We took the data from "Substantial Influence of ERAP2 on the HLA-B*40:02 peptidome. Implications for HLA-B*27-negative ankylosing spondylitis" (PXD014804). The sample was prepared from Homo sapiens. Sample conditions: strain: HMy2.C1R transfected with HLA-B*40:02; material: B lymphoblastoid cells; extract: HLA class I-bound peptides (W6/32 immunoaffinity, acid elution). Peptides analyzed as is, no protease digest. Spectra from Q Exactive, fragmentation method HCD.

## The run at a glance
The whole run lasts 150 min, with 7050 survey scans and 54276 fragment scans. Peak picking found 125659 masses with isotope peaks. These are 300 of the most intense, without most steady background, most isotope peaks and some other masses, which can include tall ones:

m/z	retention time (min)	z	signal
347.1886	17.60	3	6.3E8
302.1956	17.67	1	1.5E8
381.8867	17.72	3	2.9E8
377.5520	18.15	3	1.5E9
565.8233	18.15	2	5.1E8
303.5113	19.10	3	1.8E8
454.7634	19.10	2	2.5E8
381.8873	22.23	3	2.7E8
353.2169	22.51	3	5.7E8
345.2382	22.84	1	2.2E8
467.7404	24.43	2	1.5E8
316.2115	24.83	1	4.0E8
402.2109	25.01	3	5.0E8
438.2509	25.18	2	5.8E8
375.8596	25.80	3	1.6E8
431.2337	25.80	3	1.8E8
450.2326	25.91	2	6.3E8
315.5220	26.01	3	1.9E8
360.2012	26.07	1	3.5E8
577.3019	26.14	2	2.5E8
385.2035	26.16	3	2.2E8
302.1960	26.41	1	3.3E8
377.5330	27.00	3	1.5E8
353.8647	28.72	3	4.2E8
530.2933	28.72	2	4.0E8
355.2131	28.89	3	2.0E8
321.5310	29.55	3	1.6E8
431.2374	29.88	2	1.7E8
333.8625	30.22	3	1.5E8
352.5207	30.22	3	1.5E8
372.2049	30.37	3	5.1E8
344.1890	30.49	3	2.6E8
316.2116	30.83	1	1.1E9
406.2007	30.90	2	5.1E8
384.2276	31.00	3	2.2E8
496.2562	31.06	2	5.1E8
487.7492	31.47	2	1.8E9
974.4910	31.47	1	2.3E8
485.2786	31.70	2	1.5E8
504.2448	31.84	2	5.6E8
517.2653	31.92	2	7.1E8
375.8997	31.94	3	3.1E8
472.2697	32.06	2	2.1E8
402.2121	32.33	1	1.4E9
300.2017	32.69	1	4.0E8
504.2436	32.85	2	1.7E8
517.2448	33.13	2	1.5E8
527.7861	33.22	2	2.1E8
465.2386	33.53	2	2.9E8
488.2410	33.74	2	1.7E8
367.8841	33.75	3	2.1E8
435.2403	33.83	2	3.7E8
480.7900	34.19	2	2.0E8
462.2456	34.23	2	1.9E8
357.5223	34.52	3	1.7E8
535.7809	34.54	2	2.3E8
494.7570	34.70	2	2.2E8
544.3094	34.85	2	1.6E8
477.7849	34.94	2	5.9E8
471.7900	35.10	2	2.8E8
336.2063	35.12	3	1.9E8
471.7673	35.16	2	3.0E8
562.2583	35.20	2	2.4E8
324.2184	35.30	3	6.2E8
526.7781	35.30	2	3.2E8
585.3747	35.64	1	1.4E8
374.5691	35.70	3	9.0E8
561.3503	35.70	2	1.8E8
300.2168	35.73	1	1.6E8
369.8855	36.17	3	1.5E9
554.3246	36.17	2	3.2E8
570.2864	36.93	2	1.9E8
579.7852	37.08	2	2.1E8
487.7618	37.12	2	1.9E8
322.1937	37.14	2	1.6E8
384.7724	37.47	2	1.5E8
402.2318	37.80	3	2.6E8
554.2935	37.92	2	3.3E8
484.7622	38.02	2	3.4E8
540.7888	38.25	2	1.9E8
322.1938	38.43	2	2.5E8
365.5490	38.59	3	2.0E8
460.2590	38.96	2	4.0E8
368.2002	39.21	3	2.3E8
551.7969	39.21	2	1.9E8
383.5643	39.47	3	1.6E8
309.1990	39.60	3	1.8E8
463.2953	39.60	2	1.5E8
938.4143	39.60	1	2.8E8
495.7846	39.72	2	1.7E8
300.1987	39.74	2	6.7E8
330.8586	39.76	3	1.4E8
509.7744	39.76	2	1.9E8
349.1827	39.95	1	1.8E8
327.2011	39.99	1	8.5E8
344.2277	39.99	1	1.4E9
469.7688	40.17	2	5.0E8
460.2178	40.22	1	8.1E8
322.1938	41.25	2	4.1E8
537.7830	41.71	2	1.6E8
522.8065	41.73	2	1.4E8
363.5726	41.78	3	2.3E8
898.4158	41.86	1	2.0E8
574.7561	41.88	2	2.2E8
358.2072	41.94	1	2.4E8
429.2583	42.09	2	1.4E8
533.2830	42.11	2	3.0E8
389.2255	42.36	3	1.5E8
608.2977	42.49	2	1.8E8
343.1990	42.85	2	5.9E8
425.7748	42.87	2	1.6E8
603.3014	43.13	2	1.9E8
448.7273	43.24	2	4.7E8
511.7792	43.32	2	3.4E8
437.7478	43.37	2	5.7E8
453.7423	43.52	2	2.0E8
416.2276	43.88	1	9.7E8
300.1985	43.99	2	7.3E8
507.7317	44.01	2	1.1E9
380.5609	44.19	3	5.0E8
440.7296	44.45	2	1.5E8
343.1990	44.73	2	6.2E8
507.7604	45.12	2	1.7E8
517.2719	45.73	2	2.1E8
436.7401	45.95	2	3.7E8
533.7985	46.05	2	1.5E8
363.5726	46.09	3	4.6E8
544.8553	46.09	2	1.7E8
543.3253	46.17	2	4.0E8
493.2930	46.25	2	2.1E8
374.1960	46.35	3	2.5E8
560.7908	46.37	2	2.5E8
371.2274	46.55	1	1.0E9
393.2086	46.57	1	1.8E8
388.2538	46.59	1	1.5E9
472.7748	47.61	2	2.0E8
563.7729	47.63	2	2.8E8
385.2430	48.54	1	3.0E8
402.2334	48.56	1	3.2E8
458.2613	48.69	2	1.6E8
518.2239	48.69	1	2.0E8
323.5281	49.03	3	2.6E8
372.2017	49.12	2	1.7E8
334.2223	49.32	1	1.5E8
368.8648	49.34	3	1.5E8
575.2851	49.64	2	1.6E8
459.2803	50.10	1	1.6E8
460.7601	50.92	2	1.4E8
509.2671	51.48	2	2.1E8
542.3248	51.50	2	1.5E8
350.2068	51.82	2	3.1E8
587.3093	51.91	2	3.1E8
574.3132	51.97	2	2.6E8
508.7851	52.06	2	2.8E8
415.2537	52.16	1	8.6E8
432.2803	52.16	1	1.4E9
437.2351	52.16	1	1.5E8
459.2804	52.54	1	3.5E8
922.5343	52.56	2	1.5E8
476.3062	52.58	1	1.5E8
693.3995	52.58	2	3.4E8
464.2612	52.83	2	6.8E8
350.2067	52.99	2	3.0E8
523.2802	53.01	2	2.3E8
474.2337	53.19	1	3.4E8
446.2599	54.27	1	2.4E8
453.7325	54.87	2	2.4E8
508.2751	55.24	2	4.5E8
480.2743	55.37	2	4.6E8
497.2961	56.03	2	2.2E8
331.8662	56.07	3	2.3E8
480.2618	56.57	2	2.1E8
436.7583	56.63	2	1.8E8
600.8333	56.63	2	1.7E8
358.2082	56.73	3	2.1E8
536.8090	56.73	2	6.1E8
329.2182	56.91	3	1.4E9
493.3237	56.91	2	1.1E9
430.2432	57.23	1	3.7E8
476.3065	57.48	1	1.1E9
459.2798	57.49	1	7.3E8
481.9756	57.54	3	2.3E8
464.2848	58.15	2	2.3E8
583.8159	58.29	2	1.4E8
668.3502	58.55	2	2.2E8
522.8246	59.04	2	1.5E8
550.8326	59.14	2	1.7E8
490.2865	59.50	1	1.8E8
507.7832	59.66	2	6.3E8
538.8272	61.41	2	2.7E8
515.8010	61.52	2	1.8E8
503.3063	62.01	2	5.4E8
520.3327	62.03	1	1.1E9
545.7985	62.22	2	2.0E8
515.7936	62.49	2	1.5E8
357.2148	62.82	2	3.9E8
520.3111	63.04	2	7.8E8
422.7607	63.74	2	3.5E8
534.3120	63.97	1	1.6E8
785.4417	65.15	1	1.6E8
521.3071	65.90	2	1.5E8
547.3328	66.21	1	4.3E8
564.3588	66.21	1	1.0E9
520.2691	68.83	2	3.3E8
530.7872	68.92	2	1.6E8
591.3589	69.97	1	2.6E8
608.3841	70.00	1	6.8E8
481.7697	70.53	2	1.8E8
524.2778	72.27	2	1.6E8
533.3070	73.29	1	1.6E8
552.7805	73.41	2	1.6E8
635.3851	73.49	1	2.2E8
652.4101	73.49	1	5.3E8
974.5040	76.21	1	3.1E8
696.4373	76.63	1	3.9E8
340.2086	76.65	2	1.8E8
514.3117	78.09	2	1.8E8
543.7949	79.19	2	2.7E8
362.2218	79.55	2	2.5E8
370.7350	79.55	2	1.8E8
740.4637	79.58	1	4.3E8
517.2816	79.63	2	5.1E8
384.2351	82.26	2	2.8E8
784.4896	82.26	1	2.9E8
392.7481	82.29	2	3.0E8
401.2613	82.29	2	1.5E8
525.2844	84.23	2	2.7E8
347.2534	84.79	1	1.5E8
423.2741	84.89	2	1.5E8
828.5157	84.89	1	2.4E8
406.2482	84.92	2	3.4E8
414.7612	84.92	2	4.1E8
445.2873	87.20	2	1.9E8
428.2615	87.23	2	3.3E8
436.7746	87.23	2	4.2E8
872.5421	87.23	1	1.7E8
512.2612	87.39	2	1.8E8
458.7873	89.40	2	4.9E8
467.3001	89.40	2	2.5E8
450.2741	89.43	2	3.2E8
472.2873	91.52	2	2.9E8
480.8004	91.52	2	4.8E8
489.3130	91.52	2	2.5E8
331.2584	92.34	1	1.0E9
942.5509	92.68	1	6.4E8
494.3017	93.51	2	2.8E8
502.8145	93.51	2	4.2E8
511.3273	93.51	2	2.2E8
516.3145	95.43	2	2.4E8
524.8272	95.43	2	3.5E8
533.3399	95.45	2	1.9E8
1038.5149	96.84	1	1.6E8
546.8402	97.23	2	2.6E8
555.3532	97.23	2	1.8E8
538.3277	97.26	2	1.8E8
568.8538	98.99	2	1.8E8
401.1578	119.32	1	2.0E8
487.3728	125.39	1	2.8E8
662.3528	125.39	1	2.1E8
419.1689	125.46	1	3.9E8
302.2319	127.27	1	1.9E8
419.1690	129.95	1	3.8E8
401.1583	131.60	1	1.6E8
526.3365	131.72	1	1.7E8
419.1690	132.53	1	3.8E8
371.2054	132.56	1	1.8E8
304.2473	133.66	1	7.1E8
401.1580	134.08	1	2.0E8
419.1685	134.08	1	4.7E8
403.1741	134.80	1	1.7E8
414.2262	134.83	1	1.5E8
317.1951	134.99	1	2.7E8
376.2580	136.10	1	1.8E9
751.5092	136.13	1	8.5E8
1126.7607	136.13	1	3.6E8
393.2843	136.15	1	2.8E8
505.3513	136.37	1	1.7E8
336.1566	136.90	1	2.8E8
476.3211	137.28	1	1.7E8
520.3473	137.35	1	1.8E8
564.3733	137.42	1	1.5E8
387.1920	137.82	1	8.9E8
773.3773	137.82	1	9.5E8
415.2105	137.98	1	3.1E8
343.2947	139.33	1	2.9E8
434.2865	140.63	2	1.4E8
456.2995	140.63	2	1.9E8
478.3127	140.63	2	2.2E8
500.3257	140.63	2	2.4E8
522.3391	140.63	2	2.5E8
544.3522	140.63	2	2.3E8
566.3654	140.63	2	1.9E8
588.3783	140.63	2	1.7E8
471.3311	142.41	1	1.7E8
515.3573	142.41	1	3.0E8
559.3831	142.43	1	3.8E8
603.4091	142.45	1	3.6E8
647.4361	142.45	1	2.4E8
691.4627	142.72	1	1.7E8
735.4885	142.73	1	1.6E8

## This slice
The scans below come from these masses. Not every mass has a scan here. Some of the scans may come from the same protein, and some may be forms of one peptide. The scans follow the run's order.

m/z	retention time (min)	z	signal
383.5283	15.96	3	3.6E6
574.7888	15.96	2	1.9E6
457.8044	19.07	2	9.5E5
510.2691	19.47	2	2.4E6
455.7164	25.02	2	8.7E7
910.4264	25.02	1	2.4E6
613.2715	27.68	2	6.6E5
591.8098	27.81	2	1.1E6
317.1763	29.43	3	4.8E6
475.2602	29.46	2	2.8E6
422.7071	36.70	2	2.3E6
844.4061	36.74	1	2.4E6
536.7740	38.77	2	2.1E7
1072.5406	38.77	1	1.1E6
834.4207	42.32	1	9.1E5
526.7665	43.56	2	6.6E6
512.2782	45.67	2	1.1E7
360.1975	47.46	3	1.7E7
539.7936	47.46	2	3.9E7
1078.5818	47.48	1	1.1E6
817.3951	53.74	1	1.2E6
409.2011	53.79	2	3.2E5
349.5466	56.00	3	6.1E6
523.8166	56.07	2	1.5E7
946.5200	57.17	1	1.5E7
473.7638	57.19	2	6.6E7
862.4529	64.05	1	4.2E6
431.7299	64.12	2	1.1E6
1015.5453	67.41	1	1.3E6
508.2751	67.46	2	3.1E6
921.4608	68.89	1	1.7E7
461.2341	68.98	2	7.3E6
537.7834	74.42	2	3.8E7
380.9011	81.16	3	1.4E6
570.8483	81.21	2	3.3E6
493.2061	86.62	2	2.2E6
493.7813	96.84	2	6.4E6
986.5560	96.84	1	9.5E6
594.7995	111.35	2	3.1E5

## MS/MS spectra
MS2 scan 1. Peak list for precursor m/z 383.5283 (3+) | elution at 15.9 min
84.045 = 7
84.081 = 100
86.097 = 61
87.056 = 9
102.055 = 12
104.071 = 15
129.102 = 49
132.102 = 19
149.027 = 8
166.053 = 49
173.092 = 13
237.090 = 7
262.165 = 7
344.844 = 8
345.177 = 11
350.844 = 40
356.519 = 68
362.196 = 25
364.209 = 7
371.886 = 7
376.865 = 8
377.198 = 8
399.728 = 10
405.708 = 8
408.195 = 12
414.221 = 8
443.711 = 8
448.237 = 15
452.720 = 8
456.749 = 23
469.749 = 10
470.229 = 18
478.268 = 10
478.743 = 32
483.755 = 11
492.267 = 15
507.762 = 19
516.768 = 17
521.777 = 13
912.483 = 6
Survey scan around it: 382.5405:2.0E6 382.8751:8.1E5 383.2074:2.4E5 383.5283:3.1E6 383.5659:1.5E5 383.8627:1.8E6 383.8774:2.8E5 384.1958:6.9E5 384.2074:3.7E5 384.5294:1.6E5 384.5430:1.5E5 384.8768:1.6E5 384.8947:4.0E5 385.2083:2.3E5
Annotation: 84.045 = imm(E-H2O), 84.081 = imm(K-NH3), 86.097 = imm(L/I), 87.056 = imm(N), 102.055 = imm(E), 166.053 = y1, 173.092 = y2-CH4SO, 237.090 = y2, 362.196 = parent-CH4SO+++, 364.209 = b6++, 399.728 = b7++, 448.237 = b8-NH3++, 456.749 = b8++, 483.755 = b9-NH3++, 492.267 = b9++, 912.483 = b8
Best match: KEIREAANAM(+15.99) (confidence 0.90)
Source protein: Long-chain-fatty-acid--CoA ligase 4 (ACSL4, O60488)

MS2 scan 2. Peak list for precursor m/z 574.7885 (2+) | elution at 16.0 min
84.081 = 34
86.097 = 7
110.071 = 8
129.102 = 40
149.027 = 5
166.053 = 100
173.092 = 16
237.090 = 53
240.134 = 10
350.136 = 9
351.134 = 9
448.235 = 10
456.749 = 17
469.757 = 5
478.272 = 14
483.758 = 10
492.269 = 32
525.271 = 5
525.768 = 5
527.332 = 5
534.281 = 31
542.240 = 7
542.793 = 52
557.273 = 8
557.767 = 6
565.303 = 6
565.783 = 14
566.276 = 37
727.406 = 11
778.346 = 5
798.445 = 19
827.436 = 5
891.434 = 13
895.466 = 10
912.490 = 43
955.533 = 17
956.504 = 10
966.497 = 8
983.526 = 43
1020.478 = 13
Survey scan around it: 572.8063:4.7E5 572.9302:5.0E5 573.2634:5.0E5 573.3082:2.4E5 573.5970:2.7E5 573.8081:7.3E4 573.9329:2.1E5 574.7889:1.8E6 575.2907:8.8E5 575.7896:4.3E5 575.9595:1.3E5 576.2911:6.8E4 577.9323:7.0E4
Same neutral mass as scan 1, in a different charge state and at about the same time. Recurring here: that scan's b8, b8++, b9++, y1 and y2.
Annotation: 84.081 = imm(K-NH3), 86.097 = imm(L/I), 166.053 = y1, 173.092 = y2-CH4SO, 237.090 = y2, 240.134 = b2-H2O, 351.134 = y3, 448.235 = b8-NH3++, 456.749 = b8++, 483.758 = b9-NH3++, 492.269 = b9++, 527.332 = b4, 542.793 = parent-CH4SO++, 565.783 = parent-H2O++, 566.276 = parent-NH3++, 727.406 = b6, 778.346 = y7, 798.445 = b7, 827.436 = y8-CH4SO, 891.434 = y8, 895.466 = b8-NH3, 912.490 = b8, 955.533 = a9, 966.497 = b9-NH3, 983.526 = b9, 1020.478 = y9
Best match: KEIREAANAM(+15.99) (confidence 0.99)
Source protein: Long-chain-fatty-acid--CoA ligase 4 (ACSL4, O60488)

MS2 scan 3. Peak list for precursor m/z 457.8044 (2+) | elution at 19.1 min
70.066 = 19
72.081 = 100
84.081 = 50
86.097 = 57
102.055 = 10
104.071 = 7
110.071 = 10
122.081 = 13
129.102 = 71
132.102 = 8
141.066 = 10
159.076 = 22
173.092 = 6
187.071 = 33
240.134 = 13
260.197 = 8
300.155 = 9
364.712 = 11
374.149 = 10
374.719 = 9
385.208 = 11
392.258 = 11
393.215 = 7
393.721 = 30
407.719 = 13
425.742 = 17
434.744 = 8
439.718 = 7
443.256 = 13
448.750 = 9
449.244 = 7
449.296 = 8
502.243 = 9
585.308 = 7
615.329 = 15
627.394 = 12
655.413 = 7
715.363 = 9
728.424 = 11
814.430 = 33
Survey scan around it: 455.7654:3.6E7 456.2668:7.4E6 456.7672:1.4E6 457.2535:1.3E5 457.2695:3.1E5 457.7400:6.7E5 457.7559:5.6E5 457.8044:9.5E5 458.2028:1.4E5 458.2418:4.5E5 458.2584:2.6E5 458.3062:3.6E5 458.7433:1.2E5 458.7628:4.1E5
Annotation: 72.081 = imm(V), 84.081 = imm(K-NH3), 86.097 = imm(L/I), 102.055 = imm(E), 132.102 = y1, 240.134 = b2-H2O, 260.197 = y2, 300.155 = int. EVA, 392.258 = b7++, 449.296 = parent-NH3++, 655.413 = b6
Best match: KEVAVKKL (confidence 0.40); alternatively KKADVLKI (confidence 0.10); alternatively KTPLSKKL (confidence 0.05)
More than one peptide fits the precursor and some of the fragments.
Source protein: Mitogen-activated protein kinase kinase kinase 20 (MAP3K20, Q9NYL2), if the peptide is right

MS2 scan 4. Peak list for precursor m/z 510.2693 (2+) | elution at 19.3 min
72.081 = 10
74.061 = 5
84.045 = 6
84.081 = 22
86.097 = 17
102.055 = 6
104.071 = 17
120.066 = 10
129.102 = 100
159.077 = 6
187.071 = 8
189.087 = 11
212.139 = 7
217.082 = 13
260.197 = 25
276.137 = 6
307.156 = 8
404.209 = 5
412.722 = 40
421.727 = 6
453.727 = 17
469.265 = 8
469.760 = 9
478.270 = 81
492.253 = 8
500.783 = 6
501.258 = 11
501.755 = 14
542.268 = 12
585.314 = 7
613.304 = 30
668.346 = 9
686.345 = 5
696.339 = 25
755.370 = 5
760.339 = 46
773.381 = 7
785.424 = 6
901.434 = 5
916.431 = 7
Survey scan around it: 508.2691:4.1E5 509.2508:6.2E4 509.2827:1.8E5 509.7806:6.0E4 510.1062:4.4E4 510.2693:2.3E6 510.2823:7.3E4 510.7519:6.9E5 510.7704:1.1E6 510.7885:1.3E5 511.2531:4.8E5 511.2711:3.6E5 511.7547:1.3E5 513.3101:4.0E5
Annotation: 84.045 = imm(E-H2O), 84.081 = imm(K-NH3), 86.097 = imm(L/I), 102.055 = imm(E), 260.197 = y2, 307.156 = b6++, 478.270 = y4, 501.258 = parent-H2O++, 501.755 = parent-NH3++, 542.268 = b5, 585.314 = a6, 613.304 = b6, 696.339 = b7-CH4SO, 760.339 = b7
Best match: REAANAM(+15.99)KL (confidence 0.90)
Source protein: Long-chain-fatty-acid--CoA ligase 4 (ACSL4, O60488)

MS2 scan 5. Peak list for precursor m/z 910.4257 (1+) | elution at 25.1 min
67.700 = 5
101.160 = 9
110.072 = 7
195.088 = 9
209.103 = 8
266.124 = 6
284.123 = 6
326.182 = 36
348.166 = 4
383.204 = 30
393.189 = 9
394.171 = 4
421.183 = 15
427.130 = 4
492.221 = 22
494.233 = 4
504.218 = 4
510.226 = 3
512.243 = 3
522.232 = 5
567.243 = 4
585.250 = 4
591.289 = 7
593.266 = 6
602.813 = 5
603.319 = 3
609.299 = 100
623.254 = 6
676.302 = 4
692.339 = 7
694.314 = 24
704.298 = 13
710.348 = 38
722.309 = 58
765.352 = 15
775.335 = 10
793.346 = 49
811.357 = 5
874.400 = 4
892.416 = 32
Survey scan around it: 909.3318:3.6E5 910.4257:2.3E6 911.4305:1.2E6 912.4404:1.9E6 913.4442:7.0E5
Annotation: 110.072 = imm(H), 195.088 = int. GH, 209.103 = int. HA, 266.124 = int. GHA, 284.123 = int. PEG, 326.182 = y3, 383.204 = y4, 421.183 = int. PEGH, 492.221 = int. PEGHA, 494.233 = y5-H2O, 512.243 = y5, 567.243 = b6-H2O, 585.250 = b6, 591.289 = y6-H2O, 609.299 = y6, 692.339 = y7-H2O, 694.314 = a7, 704.298 = b7-H2O, 710.348 = y7, 722.309 = b7, 765.352 = a8, 775.335 = b8-H2O, 793.346 = b8, 892.416 = parent-H2O
Best match: AETPEGHAV (confidence 0.99)
Source protein: DNA-directed RNA polymerase II subunit RPB2 (POLR2B, P30876)

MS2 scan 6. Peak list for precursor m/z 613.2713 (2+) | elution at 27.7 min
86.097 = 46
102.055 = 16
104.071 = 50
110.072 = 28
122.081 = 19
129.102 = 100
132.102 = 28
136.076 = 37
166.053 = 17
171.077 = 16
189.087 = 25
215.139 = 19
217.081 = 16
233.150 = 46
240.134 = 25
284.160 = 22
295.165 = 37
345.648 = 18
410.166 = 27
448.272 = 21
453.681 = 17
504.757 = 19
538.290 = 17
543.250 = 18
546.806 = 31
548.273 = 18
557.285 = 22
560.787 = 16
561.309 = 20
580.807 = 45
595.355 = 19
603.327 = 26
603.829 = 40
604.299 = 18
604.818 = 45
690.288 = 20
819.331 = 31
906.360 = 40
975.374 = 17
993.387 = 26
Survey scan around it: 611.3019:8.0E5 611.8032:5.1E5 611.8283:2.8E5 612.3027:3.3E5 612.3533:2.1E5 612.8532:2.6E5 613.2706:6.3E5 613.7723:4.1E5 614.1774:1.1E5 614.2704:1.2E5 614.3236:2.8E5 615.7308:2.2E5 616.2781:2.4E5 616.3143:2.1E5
Annotation: 86.097 = imm(L/I), 102.055 = imm(E), 132.102 = y1, 215.139 = y2-H2O, 233.150 = y2, 345.648 = b6++, 410.166 = b7++, 453.681 = b8++, 543.250 = b5, 690.288 = b6, 819.331 = b7, 906.360 = b8, 975.374 = b9-H2O, 993.387 = b9
Best match: REAGEM(+15.99)ESSTL (confidence 0.99)
Source protein: Rho GTPase-activating protein 31 (ARHGAP31, Q2M1Z3)

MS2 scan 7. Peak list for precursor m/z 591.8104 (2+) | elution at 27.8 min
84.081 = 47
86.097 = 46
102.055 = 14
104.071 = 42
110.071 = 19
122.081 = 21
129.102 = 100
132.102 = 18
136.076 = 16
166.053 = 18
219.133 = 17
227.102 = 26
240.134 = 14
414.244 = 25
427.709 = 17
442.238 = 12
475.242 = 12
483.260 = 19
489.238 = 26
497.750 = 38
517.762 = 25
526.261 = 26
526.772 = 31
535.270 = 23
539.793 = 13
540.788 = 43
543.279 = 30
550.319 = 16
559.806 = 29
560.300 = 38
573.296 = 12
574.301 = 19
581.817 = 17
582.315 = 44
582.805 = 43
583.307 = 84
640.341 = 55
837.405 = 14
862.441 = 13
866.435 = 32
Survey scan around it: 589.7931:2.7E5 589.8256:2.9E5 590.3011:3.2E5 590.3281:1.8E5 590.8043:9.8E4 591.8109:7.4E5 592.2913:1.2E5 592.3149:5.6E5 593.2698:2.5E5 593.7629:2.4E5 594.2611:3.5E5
Annotation: 84.081 = imm(K-NH3), 86.097 = imm(L/I), 102.055 = imm(E), 132.102 = y1, 414.244 = b3, 489.238 = b8-NH3++, 497.750 = b8++, 526.261 = b9++, 543.279 = y5, 582.805 = parent-H2O++, 640.341 = b5, 866.435 = b7
Best match: REKPEPEQGL (confidence 0.98)
Source protein: Rho GTPase-activating protein 31 (ARHGAP31, Q2M1Z3)

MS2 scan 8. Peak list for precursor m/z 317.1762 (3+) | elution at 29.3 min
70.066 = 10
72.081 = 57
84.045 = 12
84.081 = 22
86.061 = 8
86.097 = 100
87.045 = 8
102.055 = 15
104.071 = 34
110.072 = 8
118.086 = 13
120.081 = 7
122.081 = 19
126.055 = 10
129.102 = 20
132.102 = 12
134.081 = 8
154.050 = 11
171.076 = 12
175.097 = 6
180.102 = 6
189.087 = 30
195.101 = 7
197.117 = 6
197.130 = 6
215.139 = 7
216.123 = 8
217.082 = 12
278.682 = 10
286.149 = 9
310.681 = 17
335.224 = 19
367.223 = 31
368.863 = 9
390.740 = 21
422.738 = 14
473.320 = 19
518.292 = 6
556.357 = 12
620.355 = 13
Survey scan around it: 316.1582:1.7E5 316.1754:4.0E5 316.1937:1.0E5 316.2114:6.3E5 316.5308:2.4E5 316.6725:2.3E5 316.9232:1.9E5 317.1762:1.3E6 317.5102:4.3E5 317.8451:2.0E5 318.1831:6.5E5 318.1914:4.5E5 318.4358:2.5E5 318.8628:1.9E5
Annotation: 84.045 = imm(E-H2O), 84.081 = imm(K-NH3), 86.097 = imm(L/I), 102.055 = imm(E), 132.102 = y1, 189.087 = a2, 217.082 = b2, 278.682 = y5-CH4SO++, 310.681 = y5++, 335.224 = y6-CH4SO++, 367.223 = y6++, 422.738 = y7-H2O++, 473.320 = y4, 556.357 = y5-CH4SO, 620.355 = y5
Best match: SELM(+15.99)GRKL (confidence 0.99)
Source protein: RNA-binding protein 34 (RBM34, P42696)

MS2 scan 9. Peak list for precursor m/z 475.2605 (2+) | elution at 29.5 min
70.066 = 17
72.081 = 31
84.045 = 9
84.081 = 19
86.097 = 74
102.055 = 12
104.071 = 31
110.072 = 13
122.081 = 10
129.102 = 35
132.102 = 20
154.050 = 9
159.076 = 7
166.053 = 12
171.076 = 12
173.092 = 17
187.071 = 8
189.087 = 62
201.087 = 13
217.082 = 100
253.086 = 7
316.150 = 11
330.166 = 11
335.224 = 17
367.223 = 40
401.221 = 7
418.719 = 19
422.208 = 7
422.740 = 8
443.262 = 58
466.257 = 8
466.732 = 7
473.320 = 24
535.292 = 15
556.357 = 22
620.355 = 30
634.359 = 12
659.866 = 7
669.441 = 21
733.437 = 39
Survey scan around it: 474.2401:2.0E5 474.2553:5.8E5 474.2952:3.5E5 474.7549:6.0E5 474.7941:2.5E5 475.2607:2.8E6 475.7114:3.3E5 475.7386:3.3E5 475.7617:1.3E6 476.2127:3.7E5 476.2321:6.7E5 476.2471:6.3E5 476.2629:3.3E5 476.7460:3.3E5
The same neutral mass as scan 8, in a different charge state and at about the same time. Shared peaks include scan 8's b2, y1, y4, y5 and y6++.
Annotation: 84.045 = imm(E-H2O), 84.081 = imm(K-NH3), 86.097 = imm(L/I), 102.055 = imm(E), 132.102 = y1, 189.087 = a2, 217.082 = b2, 330.166 = b3, 335.224 = y6-CH4SO++, 367.223 = y6++, 422.740 = y7-H2O++, 443.262 = parent-CH4SO++, 466.257 = parent-H2O++, 473.320 = y4, 556.357 = y5-CH4SO, 620.355 = y5, 669.441 = y6-CH4SO, 733.437 = y6
Best match: SELM(+15.99)GRKL (confidence 0.98)
Source protein: RNA-binding protein 34 (RBM34, P42696)

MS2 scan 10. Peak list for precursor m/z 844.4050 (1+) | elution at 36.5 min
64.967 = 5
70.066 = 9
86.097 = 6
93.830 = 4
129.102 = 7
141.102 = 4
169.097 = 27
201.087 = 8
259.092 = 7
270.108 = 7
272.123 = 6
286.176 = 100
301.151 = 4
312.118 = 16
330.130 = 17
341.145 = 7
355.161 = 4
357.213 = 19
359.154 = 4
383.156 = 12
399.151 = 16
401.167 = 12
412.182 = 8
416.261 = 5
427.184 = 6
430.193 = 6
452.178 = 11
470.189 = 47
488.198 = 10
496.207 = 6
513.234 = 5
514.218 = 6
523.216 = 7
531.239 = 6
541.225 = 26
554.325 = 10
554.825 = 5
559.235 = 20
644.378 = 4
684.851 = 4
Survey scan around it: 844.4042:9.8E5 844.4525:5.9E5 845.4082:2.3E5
Annotation: 70.066 = imm(P), 141.102 = int. AP-CO, 169.097 = int. AP, 201.087 = int. EA, 259.092 = b2, 272.123 = int. EAA, 286.176 = y3, 301.151 = int. AASA, 330.130 = b3, 357.213 = y4, 359.154 = int. EAAS, 383.156 = b4-H2O, 401.167 = b4, 470.189 = b5-H2O, 488.198 = b5, 531.239 = a6, 541.225 = b6-H2O, 559.235 = b6
Best match: EEAASAPAV (confidence 0.99)
Source protein: Caprin-1 (CAPRIN1, Q14444)

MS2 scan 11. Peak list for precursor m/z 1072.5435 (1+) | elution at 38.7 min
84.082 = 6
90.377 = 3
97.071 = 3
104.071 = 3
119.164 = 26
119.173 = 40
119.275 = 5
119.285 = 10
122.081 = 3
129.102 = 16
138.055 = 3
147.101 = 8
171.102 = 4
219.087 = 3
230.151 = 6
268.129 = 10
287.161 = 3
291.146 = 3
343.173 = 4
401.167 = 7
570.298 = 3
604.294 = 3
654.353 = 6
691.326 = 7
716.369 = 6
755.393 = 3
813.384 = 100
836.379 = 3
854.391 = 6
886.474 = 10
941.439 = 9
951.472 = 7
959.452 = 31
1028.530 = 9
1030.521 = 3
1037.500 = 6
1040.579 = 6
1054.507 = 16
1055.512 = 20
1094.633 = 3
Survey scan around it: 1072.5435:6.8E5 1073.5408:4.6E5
Annotation: 343.173 = b3, 570.298 = b5, 813.384 = b7, 886.474 = y7, 941.439 = b8, 1055.512 = parent-NH3
Best match: GERLNQDQL (confidence 0.98)
Source protein: Caprin-1 (CAPRIN1, Q14444)
Apparently also in the isolation window: SETTKGSYSL, charge 1, m/z 1072.52; its peaks: 604.294 = b6, 691.326 = b7, 755.393 = y7, 854.391 = b8

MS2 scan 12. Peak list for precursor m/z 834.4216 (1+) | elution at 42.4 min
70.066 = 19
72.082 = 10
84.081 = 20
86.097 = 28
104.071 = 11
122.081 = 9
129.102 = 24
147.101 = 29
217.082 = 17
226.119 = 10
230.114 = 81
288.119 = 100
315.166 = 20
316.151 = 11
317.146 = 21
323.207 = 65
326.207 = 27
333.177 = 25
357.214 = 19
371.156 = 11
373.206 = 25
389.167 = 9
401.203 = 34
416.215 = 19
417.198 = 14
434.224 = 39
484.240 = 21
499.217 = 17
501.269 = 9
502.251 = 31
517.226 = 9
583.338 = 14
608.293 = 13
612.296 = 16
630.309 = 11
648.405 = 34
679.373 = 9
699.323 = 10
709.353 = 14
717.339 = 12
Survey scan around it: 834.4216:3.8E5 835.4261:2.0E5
Annotation: 72.082 = imm(V), 86.097 = imm(L/I), 217.082 = b2, 230.114 = int. TQ, 288.119 = b3, 315.166 = y3-H2O, 317.146 = int. TQS, 333.177 = y3, 373.206 = a4, 401.203 = b4, 416.215 = y4-H2O, 417.198 = y4-NH3, 434.224 = y4, 484.240 = b5-H2O, 502.251 = b5, 612.296 = b6-H2O, 630.309 = b6, 717.339 = b7
Best match: SEAITQSV (confidence 0.99)
Source protein: Nucleolar pre-ribosomal-associated protein 1 (URB1, O60287)

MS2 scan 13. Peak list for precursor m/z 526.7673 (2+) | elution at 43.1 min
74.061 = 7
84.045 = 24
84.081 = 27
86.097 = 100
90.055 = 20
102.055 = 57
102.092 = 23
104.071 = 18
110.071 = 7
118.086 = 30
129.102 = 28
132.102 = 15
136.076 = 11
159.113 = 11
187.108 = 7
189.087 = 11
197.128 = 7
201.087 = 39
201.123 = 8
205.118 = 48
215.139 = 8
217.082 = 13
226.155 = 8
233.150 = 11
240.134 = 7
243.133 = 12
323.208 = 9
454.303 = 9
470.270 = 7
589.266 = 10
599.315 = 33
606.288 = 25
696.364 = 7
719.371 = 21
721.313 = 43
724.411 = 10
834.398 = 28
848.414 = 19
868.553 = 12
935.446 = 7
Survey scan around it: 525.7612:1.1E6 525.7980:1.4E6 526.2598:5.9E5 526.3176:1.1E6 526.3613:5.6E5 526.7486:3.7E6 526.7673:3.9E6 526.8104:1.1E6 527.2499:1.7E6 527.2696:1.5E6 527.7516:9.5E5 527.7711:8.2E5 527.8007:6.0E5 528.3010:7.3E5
Annotation: 84.045 = imm(E-H2O), 84.081 = imm(K-NH3), 86.097 = imm(L/I), 102.055 = imm(E), 118.086 = y1, 136.076 = imm(Y), 187.108 = y2-H2O, 205.118 = y2, 240.134 = b2-H2O, 589.266 = b5-NH3, 606.288 = b5, 719.371 = b6, 848.414 = b7, 935.446 = b8
Best match: KEYGQIESV (confidence 0.99)
Source protein: RNA-binding protein 34 (RBM34, P42696)

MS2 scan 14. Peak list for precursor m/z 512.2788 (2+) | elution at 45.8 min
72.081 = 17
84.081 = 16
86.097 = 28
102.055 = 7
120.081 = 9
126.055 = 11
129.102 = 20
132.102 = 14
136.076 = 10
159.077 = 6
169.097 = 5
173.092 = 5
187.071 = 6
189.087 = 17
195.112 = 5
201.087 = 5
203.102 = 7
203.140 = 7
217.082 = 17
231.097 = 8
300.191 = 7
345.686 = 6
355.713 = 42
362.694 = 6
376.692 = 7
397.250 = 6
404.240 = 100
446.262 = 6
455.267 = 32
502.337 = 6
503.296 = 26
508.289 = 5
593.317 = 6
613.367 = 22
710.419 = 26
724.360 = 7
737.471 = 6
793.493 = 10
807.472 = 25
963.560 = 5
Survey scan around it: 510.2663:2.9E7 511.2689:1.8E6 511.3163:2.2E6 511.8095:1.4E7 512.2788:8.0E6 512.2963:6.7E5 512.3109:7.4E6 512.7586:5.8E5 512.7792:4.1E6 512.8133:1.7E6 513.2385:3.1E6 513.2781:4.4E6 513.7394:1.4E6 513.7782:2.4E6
Annotation: 84.081 = imm(K-NH3), 86.097 = imm(L/I), 102.055 = imm(E), 132.102 = y1, 189.087 = a2, 203.140 = y2, 217.082 = b2, 300.191 = y3, 404.240 = y7++, 508.289 = int. KEHI, 724.360 = b6, 807.472 = y7
Best match: SEKEHIPAL (confidence 0.75)
Source protein: Tetratricopeptide repeat protein 21B (TTC21B, Q7Z4L5), if the peptide is right

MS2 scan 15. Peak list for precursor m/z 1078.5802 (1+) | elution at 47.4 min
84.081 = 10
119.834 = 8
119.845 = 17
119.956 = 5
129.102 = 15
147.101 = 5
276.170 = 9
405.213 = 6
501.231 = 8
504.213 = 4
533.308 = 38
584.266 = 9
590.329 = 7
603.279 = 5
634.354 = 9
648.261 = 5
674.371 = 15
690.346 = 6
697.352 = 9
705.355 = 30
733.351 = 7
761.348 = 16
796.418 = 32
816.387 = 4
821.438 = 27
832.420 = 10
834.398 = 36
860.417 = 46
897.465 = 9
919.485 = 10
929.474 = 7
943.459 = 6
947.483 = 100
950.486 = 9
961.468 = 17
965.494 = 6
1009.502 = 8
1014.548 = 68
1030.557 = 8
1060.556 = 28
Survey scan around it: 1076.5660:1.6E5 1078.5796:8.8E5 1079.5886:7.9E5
Annotation: 84.081 = imm(K-NH3), 276.170 = int. FK, 405.213 = b3, 533.308 = b4, 590.329 = b5, 674.371 = y6, 705.355 = b6, 816.387 = b7-H2O, 821.438 = y7, 834.398 = b7, 919.485 = a8, 929.474 = b8-H2O, 947.483 = b8, 950.486 = y8, 1060.556 = parent-H2O
Best match: KEFKGDEIL (confidence 0.99)
Source protein: RING-type E3 ubiquitin-protein ligase PPIL2 (PPIL2, Q13356)

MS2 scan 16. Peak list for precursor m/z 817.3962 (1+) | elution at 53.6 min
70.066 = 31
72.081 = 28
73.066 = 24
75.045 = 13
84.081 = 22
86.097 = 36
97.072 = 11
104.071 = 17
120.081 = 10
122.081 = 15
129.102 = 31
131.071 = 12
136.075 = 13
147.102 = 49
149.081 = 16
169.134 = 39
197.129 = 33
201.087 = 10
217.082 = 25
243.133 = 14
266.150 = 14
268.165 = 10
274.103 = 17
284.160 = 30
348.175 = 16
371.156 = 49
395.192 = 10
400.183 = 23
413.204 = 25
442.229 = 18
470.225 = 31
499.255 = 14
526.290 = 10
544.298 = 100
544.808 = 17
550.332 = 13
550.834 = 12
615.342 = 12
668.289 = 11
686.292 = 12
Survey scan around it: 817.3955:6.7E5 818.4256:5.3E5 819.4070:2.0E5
Annotation: 70.066 = imm(P), 72.081 = imm(V), 86.097 = imm(L/I), 243.133 = y2-H2O, 266.150 = int. PVS-H2O, 268.165 = int. APV, 274.103 = b3, 284.160 = int. PVS, 348.175 = y3, 371.156 = b4, 413.204 = int. PVSE, 442.229 = a5, 470.225 = b5, 526.290 = y5-H2O, 544.298 = y5, 668.289 = b7-H2O
Best match: SDAPVSEL (confidence 0.98)
Source protein: E3 ubiquitin-protein ligase MARCHF6 (MARCHF6, O60337)

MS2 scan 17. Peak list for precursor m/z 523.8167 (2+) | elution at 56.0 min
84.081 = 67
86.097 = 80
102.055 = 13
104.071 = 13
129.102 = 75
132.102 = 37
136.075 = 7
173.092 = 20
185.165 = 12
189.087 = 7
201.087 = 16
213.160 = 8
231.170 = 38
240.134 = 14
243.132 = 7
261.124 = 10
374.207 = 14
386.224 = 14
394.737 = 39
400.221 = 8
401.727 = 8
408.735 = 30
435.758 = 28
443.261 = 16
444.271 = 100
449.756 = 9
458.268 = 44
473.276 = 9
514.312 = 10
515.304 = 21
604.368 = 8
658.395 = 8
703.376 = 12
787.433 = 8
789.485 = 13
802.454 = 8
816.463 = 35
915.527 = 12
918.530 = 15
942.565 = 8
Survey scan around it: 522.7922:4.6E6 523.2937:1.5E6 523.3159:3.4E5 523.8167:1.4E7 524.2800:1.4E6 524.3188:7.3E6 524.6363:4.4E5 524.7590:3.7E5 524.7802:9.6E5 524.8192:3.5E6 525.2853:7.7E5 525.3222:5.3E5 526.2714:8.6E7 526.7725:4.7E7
Annotation: 84.081 = imm(K-NH3), 86.097 = imm(L/I), 102.055 = imm(E), 132.102 = y1, 136.075 = imm(Y), 213.160 = y2-H2O, 231.170 = y2, 240.134 = b2-H2O, 261.124 = int. PY, 374.207 = int. PYL, 400.221 = b7-NH3++, 408.735 = b7++, 443.261 = b4, 449.756 = b8-NH3++, 458.268 = b8++, 473.276 = int. PYLV, 515.304 = parent-NH3++, 604.368 = y5, 703.376 = b6, 789.485 = y7, 816.463 = b7, 915.527 = b8, 918.530 = y8
Best match: KEGKPYLVL (confidence 0.99)
Source protein: Plastin-2 (LCP1, P13796)

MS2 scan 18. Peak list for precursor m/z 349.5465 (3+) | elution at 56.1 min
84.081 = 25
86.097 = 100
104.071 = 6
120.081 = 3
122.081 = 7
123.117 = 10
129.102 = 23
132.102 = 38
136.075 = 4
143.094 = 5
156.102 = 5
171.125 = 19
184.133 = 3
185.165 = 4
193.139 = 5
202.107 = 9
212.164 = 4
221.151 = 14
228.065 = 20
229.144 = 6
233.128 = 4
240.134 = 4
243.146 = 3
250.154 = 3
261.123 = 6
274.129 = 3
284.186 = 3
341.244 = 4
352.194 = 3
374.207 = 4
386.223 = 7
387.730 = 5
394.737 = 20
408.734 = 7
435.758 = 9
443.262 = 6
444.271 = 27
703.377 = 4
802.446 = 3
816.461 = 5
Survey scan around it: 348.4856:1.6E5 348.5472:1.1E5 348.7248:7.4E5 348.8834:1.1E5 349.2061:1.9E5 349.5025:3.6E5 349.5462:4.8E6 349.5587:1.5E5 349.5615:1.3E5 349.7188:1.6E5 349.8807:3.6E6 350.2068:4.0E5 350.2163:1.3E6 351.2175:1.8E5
The same neutral mass as scan 17, at another charge and at about the same time. Recurring here: scan 17's b4, b6, b7, b7++ and y1.
Annotation: 84.081 = imm(K-NH3), 86.097 = imm(L/I), 132.102 = y1, 136.075 = imm(Y), 240.134 = b2-H2O, 352.194 = b6++, 374.207 = int. PYL, 408.734 = b7++, 443.262 = b4, 703.377 = b6, 816.461 = b7
Best match: KEGKPYLVL (confidence 0.99)
Source protein: Plastin-2 (LCP1, P13796)

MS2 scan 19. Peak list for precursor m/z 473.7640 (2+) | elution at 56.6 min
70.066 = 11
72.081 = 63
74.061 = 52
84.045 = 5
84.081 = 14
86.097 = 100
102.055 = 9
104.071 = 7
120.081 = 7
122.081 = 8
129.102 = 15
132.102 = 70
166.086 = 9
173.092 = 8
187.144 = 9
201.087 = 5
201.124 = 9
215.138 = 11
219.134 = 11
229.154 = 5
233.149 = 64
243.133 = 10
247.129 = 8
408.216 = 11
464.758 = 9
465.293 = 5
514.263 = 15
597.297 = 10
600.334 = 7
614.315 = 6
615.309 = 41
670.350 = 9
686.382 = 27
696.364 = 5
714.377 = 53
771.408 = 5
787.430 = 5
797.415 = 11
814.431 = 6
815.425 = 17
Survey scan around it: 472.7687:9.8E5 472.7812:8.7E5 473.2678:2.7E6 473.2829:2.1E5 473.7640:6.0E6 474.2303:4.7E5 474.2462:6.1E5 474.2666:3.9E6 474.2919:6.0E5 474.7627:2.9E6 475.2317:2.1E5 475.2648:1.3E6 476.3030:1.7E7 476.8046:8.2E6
Annotation: 72.081 = imm(V), 74.061 = imm(T), 84.045 = imm(E-H2O), 86.097 = imm(L/I), 102.055 = imm(E), 132.102 = y1, 201.124 = int. TV, 215.138 = y2-H2O, 233.149 = y2, 243.133 = int. EL, 408.216 = b7++, 464.758 = parent-H2O++, 514.263 = b4, 597.297 = b5-H2O, 615.309 = b5, 686.382 = a6, 696.364 = b6-H2O, 714.377 = b6, 787.430 = a7, 797.415 = b7-H2O, 815.425 = b7
Best match: RELDTVTL (confidence 0.90)
Source protein: 26S proteasome non-ATPase regulatory subunit 3 (PSMD3, O43242)

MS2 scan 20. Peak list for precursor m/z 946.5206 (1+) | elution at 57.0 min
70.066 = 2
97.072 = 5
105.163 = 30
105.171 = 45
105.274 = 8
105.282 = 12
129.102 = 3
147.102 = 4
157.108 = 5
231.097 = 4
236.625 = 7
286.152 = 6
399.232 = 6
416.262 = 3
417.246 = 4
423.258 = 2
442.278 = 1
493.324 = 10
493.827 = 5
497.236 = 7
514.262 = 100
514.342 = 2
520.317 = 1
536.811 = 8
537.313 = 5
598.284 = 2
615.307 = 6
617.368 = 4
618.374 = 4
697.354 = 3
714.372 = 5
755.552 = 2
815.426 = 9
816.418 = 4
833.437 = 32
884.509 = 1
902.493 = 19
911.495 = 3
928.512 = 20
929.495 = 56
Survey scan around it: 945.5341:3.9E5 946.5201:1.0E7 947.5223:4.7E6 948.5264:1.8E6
The same neutral mass as scan 19, in a different charge state and at about the same time. The peaks in common include scan 19's b4, b5, b6 and b7.
Annotation: 286.152 = b2, 399.232 = b3, 497.236 = b4-NH3, 514.262 = b4, 598.284 = b5-NH3, 615.307 = b5, 697.354 = b6-NH3, 714.372 = b6, 815.426 = b7, 928.512 = parent-H2O, 929.495 = parent-NH3
Best match: RELDTVTL (confidence 0.99)
Source protein: 26S proteasome non-ATPase regulatory subunit 3 (PSMD3, O43242)

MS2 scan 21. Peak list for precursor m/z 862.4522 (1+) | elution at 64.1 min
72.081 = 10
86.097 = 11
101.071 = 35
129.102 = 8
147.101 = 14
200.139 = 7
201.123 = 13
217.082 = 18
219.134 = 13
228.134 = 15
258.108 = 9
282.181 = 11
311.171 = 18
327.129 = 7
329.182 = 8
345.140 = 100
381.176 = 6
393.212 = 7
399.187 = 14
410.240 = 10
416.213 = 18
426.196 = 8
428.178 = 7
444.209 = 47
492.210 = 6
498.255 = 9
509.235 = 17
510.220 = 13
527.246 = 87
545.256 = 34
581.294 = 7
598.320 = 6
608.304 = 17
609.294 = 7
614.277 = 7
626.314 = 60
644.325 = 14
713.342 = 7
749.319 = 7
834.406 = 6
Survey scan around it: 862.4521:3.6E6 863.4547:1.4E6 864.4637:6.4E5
Annotation: 72.081 = imm(V), 86.097 = imm(L/I), 101.071 = imm(Q), 200.139 = int. QV-CO, 201.123 = y2-H2O, 217.082 = b2, 219.134 = y2, 228.134 = int. QV, 258.108 = int. EQ, 311.171 = int. QVT-H2O, 329.182 = int. QVT, 345.140 = b3, 416.213 = a4, 426.196 = b4-H2O, 444.209 = b4, 527.246 = b5-H2O, 545.256 = b5, 626.314 = b6-H2O, 644.325 = b6, 713.342 = b7-H2O
Best match: SEQVTVSL (confidence 0.99)
Source protein: ATP-dependent DNA helicase Q1 (RECQL, P46063)

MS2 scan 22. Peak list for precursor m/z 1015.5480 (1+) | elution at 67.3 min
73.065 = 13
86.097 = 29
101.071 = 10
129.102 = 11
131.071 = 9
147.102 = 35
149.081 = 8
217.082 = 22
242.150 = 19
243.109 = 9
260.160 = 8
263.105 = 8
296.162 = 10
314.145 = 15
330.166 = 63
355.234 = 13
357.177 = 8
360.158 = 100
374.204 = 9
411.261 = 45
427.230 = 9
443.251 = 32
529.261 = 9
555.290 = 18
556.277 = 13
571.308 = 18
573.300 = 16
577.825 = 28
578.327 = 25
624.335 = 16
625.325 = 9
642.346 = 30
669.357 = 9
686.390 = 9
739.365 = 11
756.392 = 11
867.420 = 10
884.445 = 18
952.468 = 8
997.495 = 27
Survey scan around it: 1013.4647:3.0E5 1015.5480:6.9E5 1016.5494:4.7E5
Annotation: 86.097 = imm(L/I), 101.071 = imm(Q), 217.082 = b2, 242.150 = y2-H2O, 243.109 = int. NQ, 260.160 = y2, 314.145 = int. QAN, 330.166 = b3, 355.234 = int. ILQ, 374.204 = y3, 427.230 = y4-H2O, 443.251 = b4, 556.277 = y5-NH3, 571.308 = b5, 573.300 = y5, 624.335 = b6-H2O, 625.325 = b6-NH3, 642.346 = b6, 669.357 = y6-NH3, 686.390 = y6, 739.365 = b7-NH3, 756.392 = b7, 867.420 = b8-NH3, 884.445 = b8
Best match: SEILQANQL (confidence 0.90)
Source protein: TBC1 domain family member 23 (TBC1D23, Q9NUY8)

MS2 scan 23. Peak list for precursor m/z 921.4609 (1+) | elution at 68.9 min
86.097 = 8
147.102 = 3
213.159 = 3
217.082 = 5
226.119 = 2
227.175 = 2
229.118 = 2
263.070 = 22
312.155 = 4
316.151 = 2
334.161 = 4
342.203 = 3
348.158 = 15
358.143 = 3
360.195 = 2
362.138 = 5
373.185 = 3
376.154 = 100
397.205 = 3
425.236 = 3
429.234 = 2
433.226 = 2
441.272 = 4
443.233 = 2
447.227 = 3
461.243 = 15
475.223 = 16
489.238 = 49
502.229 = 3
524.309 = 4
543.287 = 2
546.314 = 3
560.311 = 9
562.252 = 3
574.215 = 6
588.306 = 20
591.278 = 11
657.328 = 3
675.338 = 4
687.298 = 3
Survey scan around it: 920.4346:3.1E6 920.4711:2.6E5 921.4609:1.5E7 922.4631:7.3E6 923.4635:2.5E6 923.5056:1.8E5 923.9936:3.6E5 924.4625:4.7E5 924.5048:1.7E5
Annotation: 86.097 = imm(L/I), 213.159 = int. IV, 217.082 = int. SE, 227.175 = int. II, 229.118 = y2-H2O, 263.070 = b2, 312.155 = b3-CH4SO, 316.151 = y3-H2O, 334.161 = y3, 342.203 = int. DII, 348.158 = a3, 376.154 = b3, 429.234 = int. IVSE, 433.226 = y4, 441.272 = int. DIIV, 461.243 = a4, 489.238 = b4, 524.309 = b5-CH4SO, 546.314 = y5, 560.311 = a5, 588.306 = b5, 657.328 = b6-H2O, 675.338 = b6
Best match: M(+15.99)DIIVSEV (confidence 0.99)
Source protein: DNA-directed RNA polymerase II subunit RPB2 (POLR2B, P30876)

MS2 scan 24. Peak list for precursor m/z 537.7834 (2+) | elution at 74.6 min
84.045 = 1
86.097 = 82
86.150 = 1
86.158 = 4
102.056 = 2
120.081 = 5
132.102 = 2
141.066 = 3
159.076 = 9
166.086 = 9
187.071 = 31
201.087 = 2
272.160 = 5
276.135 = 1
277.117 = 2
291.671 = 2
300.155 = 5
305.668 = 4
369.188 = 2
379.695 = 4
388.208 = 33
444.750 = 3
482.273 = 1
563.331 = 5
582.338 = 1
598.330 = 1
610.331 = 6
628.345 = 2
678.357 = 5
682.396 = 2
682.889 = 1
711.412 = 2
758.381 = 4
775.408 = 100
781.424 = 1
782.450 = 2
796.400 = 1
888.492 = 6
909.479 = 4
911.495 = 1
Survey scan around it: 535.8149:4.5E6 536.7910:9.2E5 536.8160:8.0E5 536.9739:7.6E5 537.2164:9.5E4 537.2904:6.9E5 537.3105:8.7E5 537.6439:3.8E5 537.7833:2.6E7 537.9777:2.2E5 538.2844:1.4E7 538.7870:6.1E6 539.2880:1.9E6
Annotation: 84.045 = imm(E-H2O), 86.097 = imm(L/I), 102.056 = imm(E), 120.081 = imm(F), 159.076 = a2, 166.086 = y1, 187.071 = b2, 272.160 = a3, 276.135 = y2-H2O, 277.117 = y2-NH3, 300.155 = b3, 369.188 = int. PDR, 379.695 = y6-NH3++, 388.208 = y6++, 444.750 = y7++, 482.273 = int. IPDR, 563.331 = y4, 610.331 = int. PDRLQ, 678.357 = y5, 758.381 = y6-NH3, 775.408 = y6, 781.424 = b7, 888.492 = y7, 909.479 = b8
Best match: GEIPDRLQF (confidence 0.99)
Source protein: 26S proteasome non-ATPase regulatory subunit 3 (PSMD3, O43242)

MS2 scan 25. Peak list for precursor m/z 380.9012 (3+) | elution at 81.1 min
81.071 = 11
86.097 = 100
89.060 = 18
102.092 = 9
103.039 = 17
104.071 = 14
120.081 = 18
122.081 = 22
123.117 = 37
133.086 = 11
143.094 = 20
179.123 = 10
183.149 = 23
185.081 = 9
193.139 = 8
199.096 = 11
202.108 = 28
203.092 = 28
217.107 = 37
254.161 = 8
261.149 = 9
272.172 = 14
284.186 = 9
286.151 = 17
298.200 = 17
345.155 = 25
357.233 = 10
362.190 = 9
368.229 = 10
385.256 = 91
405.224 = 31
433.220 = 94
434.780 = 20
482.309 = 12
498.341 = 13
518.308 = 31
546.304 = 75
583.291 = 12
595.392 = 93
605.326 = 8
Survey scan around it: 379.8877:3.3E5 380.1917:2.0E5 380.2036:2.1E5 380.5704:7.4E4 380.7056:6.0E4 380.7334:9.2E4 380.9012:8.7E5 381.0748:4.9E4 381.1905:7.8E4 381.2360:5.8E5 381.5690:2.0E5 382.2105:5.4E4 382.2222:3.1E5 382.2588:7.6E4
Annotation: 86.097 = imm(L/I), 120.081 = imm(F), 254.161 = int. PR, 286.151 = b2, 298.200 = y5++, 368.229 = y3-NH3, 385.256 = y3, 405.224 = a3, 433.220 = b3, 498.341 = y4, 518.308 = a4, 546.304 = b4, 595.392 = y5
Best match: REFIPLPRL (confidence 0.99)
Source protein: Nucleolar pre-ribosomal-associated protein 1 (URB1, O60287)

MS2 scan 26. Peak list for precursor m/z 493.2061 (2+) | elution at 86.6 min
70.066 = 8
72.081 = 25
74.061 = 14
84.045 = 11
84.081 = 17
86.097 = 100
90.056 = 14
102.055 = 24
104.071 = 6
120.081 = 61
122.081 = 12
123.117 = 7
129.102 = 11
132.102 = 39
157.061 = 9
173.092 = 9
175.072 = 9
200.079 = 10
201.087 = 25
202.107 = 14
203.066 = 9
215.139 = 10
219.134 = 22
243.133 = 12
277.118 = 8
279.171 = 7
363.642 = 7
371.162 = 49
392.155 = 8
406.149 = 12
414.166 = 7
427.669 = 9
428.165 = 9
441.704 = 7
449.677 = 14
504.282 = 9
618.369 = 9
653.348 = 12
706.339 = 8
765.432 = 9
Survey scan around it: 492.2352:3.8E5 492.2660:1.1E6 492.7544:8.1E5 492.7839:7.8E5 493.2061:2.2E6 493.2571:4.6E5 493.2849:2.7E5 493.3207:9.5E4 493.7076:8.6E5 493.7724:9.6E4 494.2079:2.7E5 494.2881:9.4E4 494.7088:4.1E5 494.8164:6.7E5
Annotation: none made
Best match: unknown

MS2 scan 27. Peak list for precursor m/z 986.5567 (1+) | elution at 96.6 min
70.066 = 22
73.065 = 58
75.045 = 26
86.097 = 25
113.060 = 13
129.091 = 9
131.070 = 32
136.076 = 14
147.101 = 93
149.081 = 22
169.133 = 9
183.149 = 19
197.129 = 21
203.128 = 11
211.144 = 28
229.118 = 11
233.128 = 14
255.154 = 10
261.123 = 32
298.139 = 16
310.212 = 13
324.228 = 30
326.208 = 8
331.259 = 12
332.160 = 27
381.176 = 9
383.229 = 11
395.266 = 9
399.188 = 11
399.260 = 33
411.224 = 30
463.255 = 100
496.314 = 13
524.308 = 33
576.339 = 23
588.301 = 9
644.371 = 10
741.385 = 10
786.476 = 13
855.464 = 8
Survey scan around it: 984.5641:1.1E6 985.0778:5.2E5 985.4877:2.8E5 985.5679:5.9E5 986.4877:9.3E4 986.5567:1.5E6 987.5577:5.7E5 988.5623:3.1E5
Annotation: 70.066 = imm(P), 86.097 = imm(L/I), 136.076 = imm(Y), 298.139 = b3, 324.228 = int. PIL, 332.160 = int. PYA, 383.229 = a4, 411.224 = b4, 463.255 = y4, 496.314 = a5, 524.308 = b5, 576.339 = y5, 786.476 = y7, 855.464 = b8
Best match: AEPILPYAL (confidence 0.99)
Source protein: Zinc transporter ZIP11 (SLC39A11, Q8N1S5)

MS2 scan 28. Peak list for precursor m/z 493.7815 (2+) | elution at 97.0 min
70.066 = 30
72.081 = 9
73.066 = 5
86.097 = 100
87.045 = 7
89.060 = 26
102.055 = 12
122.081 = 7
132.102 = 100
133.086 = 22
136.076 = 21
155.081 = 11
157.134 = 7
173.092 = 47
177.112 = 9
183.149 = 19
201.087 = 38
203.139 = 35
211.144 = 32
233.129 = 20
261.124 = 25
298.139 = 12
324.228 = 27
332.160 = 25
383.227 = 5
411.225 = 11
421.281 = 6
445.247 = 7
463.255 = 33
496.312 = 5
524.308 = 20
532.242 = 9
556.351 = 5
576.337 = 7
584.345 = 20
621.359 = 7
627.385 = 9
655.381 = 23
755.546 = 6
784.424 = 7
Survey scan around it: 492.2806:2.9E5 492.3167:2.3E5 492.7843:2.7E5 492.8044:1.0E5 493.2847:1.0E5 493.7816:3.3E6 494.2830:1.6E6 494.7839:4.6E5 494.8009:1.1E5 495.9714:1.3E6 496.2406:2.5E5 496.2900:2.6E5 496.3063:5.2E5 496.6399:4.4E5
Same neutral mass as scan 27, in a different charge state and at about the same time. Recurring here: that scan's b3, b4, b5, y4 and y5.
Annotation: 70.066 = imm(P), 86.097 = imm(L/I), 102.055 = imm(E), 132.102 = y1, 136.076 = imm(Y), 173.092 = a2, 183.149 = int. PI-CO, 201.087 = b2, 203.139 = y2, 211.144 = int. PI, 233.129 = int. PY-CO, 261.124 = int. PY, 298.139 = b3, 324.228 = int. PIL, 332.160 = int. PYA, 383.227 = a4, 411.225 = b4, 421.281 = int. PILP, 445.247 = y4-H2O, 463.255 = y4, 496.312 = a5, 524.308 = b5, 576.337 = y5, 584.345 = int. PILPY, 621.359 = b6, 655.381 = int. PILPYA, 784.424 = b7
Best match: AEPILPYAL (confidence 0.99)
Source protein: Zinc transporter ZIP11 (SLC39A11, Q8N1S5)

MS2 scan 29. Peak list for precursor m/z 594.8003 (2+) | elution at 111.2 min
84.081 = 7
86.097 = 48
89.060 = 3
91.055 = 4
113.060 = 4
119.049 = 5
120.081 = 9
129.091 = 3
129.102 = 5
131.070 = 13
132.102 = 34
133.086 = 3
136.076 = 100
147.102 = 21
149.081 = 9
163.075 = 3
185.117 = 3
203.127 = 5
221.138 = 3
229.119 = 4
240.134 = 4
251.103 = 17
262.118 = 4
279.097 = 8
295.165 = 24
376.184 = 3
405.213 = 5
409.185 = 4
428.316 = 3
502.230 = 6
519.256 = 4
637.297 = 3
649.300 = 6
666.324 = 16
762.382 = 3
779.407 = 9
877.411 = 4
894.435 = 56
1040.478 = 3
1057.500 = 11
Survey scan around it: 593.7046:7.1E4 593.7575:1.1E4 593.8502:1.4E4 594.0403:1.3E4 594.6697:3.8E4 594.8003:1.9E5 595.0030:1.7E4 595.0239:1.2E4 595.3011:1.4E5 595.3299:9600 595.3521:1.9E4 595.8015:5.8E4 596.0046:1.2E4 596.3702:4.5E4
Annotation: 84.081 = imm(K-NH3), 86.097 = imm(L/I), 120.081 = imm(F), 132.102 = y1, 136.076 = imm(Y), 229.119 = int. LD, 240.134 = b2-H2O, 251.103 = int. DY-CO, 262.118 = int. FN, 279.097 = int. DY, 295.165 = y2, 376.184 = int. FLD, 405.213 = b3, 409.185 = int. FNF, 502.230 = b4-NH3, 519.256 = b4, 649.300 = b5-NH3, 666.324 = b5, 762.382 = b6-NH3, 779.407 = b6, 877.411 = b7-NH3, 894.435 = b7, 1040.478 = b8-NH3, 1057.500 = b8
Best match: KEFNFLDYL (confidence 0.99)
Source protein: Protein timeless homolog (TIMELESS, Q9UNS1)

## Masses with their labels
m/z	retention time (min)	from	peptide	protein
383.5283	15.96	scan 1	KEIREAANAM(+15.99)	ACSL4
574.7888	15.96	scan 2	KEIREAANAM(+15.99)	ACSL4
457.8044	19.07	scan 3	KEVAVKKL (only a guess)	MAP3K20, if the peptide is right
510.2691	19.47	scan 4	REAANAM(+15.99)KL	ACSL4
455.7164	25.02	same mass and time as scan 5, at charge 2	AETPEGHAV	POLR2B
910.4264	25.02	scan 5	AETPEGHAV	POLR2B
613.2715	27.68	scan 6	REAGEM(+15.99)ESSTL	ARHGAP31
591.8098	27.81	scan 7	REKPEPEQGL	ARHGAP31
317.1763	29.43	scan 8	SELM(+15.99)GRKL	RBM34
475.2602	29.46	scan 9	SELM(+15.99)GRKL	RBM34
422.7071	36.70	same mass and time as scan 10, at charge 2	EEAASAPAV	CAPRIN1
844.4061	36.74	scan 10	EEAASAPAV	CAPRIN1
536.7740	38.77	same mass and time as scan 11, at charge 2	GERLNQDQL	CAPRIN1
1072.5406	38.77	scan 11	GERLNQDQL	CAPRIN1
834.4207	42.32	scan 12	SEAITQSV	URB1
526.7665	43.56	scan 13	KEYGQIESV	RBM34
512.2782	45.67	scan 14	SEKEHIPAL (uncertain)	TTC21B, if the peptide is right
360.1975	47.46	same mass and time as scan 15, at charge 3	KEFKGDEIL	PPIL2
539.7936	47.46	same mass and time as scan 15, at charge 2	KEFKGDEIL	PPIL2
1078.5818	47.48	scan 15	KEFKGDEIL	PPIL2
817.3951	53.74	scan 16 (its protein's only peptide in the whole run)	SDAPVSEL	MARCHF6 (rests on one peptide)
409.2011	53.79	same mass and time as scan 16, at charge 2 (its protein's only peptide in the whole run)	SDAPVSEL	MARCHF6 (rests on one peptide)
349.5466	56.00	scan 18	KEGKPYLVL	LCP1
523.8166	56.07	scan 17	KEGKPYLVL	LCP1
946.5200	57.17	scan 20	RELDTVTL	PSMD3
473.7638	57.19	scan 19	RELDTVTL	PSMD3
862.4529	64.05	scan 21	SEQVTVSL	RECQL
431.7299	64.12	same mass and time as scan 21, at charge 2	SEQVTVSL	RECQL
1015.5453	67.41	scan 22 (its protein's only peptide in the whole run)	SEILQANQL	TBC1D23 (rests on one peptide)
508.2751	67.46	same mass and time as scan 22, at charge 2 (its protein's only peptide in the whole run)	SEILQANQL	TBC1D23 (rests on one peptide)
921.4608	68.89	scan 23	M(+15.99)DIIVSEV	POLR2B
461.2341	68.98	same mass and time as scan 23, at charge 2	M(+15.99)DIIVSEV	POLR2B
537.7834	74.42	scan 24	GEIPDRLQF	PSMD3
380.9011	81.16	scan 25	REFIPLPRL	URB1
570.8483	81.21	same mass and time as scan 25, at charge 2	REFIPLPRL	URB1
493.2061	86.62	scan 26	unlabelled	-
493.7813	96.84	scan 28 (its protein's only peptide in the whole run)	AEPILPYAL	SLC39A11 (rests on one peptide)
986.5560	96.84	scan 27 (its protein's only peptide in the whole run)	AEPILPYAL	SLC39A11 (rests on one peptide)
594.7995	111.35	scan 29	KEFNFLDYL	TIMELESS

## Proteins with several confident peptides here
- Scans 1, 2 and 4: 2 peptides of Long-chain-fatty-acid--CoA ligase 4 (ACSL4, O60488). These scans cover residues 651-662 of its 711 residues.
- Scans 5 and 23: 2 peptides of DNA-directed RNA polymerase II subunit RPB2 (POLR2B, P30876). These scans cover residues 512-520 and 594-601 of its 1174 residues.
- Scans 6 and 7: 2 peptides of Rho GTPase-activating protein 31 (ARHGAP31, Q2M1Z3). These scans cover residues 616-626 and 736-745 of its 1444 residues.
- Scans 8, 9 and 13: 2 peptides of RNA-binding protein 34 (RBM34, P42696). These scans cover residues 206-214 and 350-357 of its 430 residues.
- Scans 10 and 11: 2 peptides of Caprin-1 (CAPRIN1, Q14444). These scans cover residues 85-93 and 260-268 of its 709 residues.
- Scans 12 and 25: 2 peptides of Nucleolar pre-ribosomal-associated protein 1 (URB1, O60287). These scans cover residues 414-422 and 1076-1083 of its 2271 residues.
- Scans 19, 20 and 24: 2 peptides of 26S proteasome non-ATPase regulatory subunit 3 (PSMD3, O43242). These scans cover residues 65-72 and 340-348 of its 534 residues.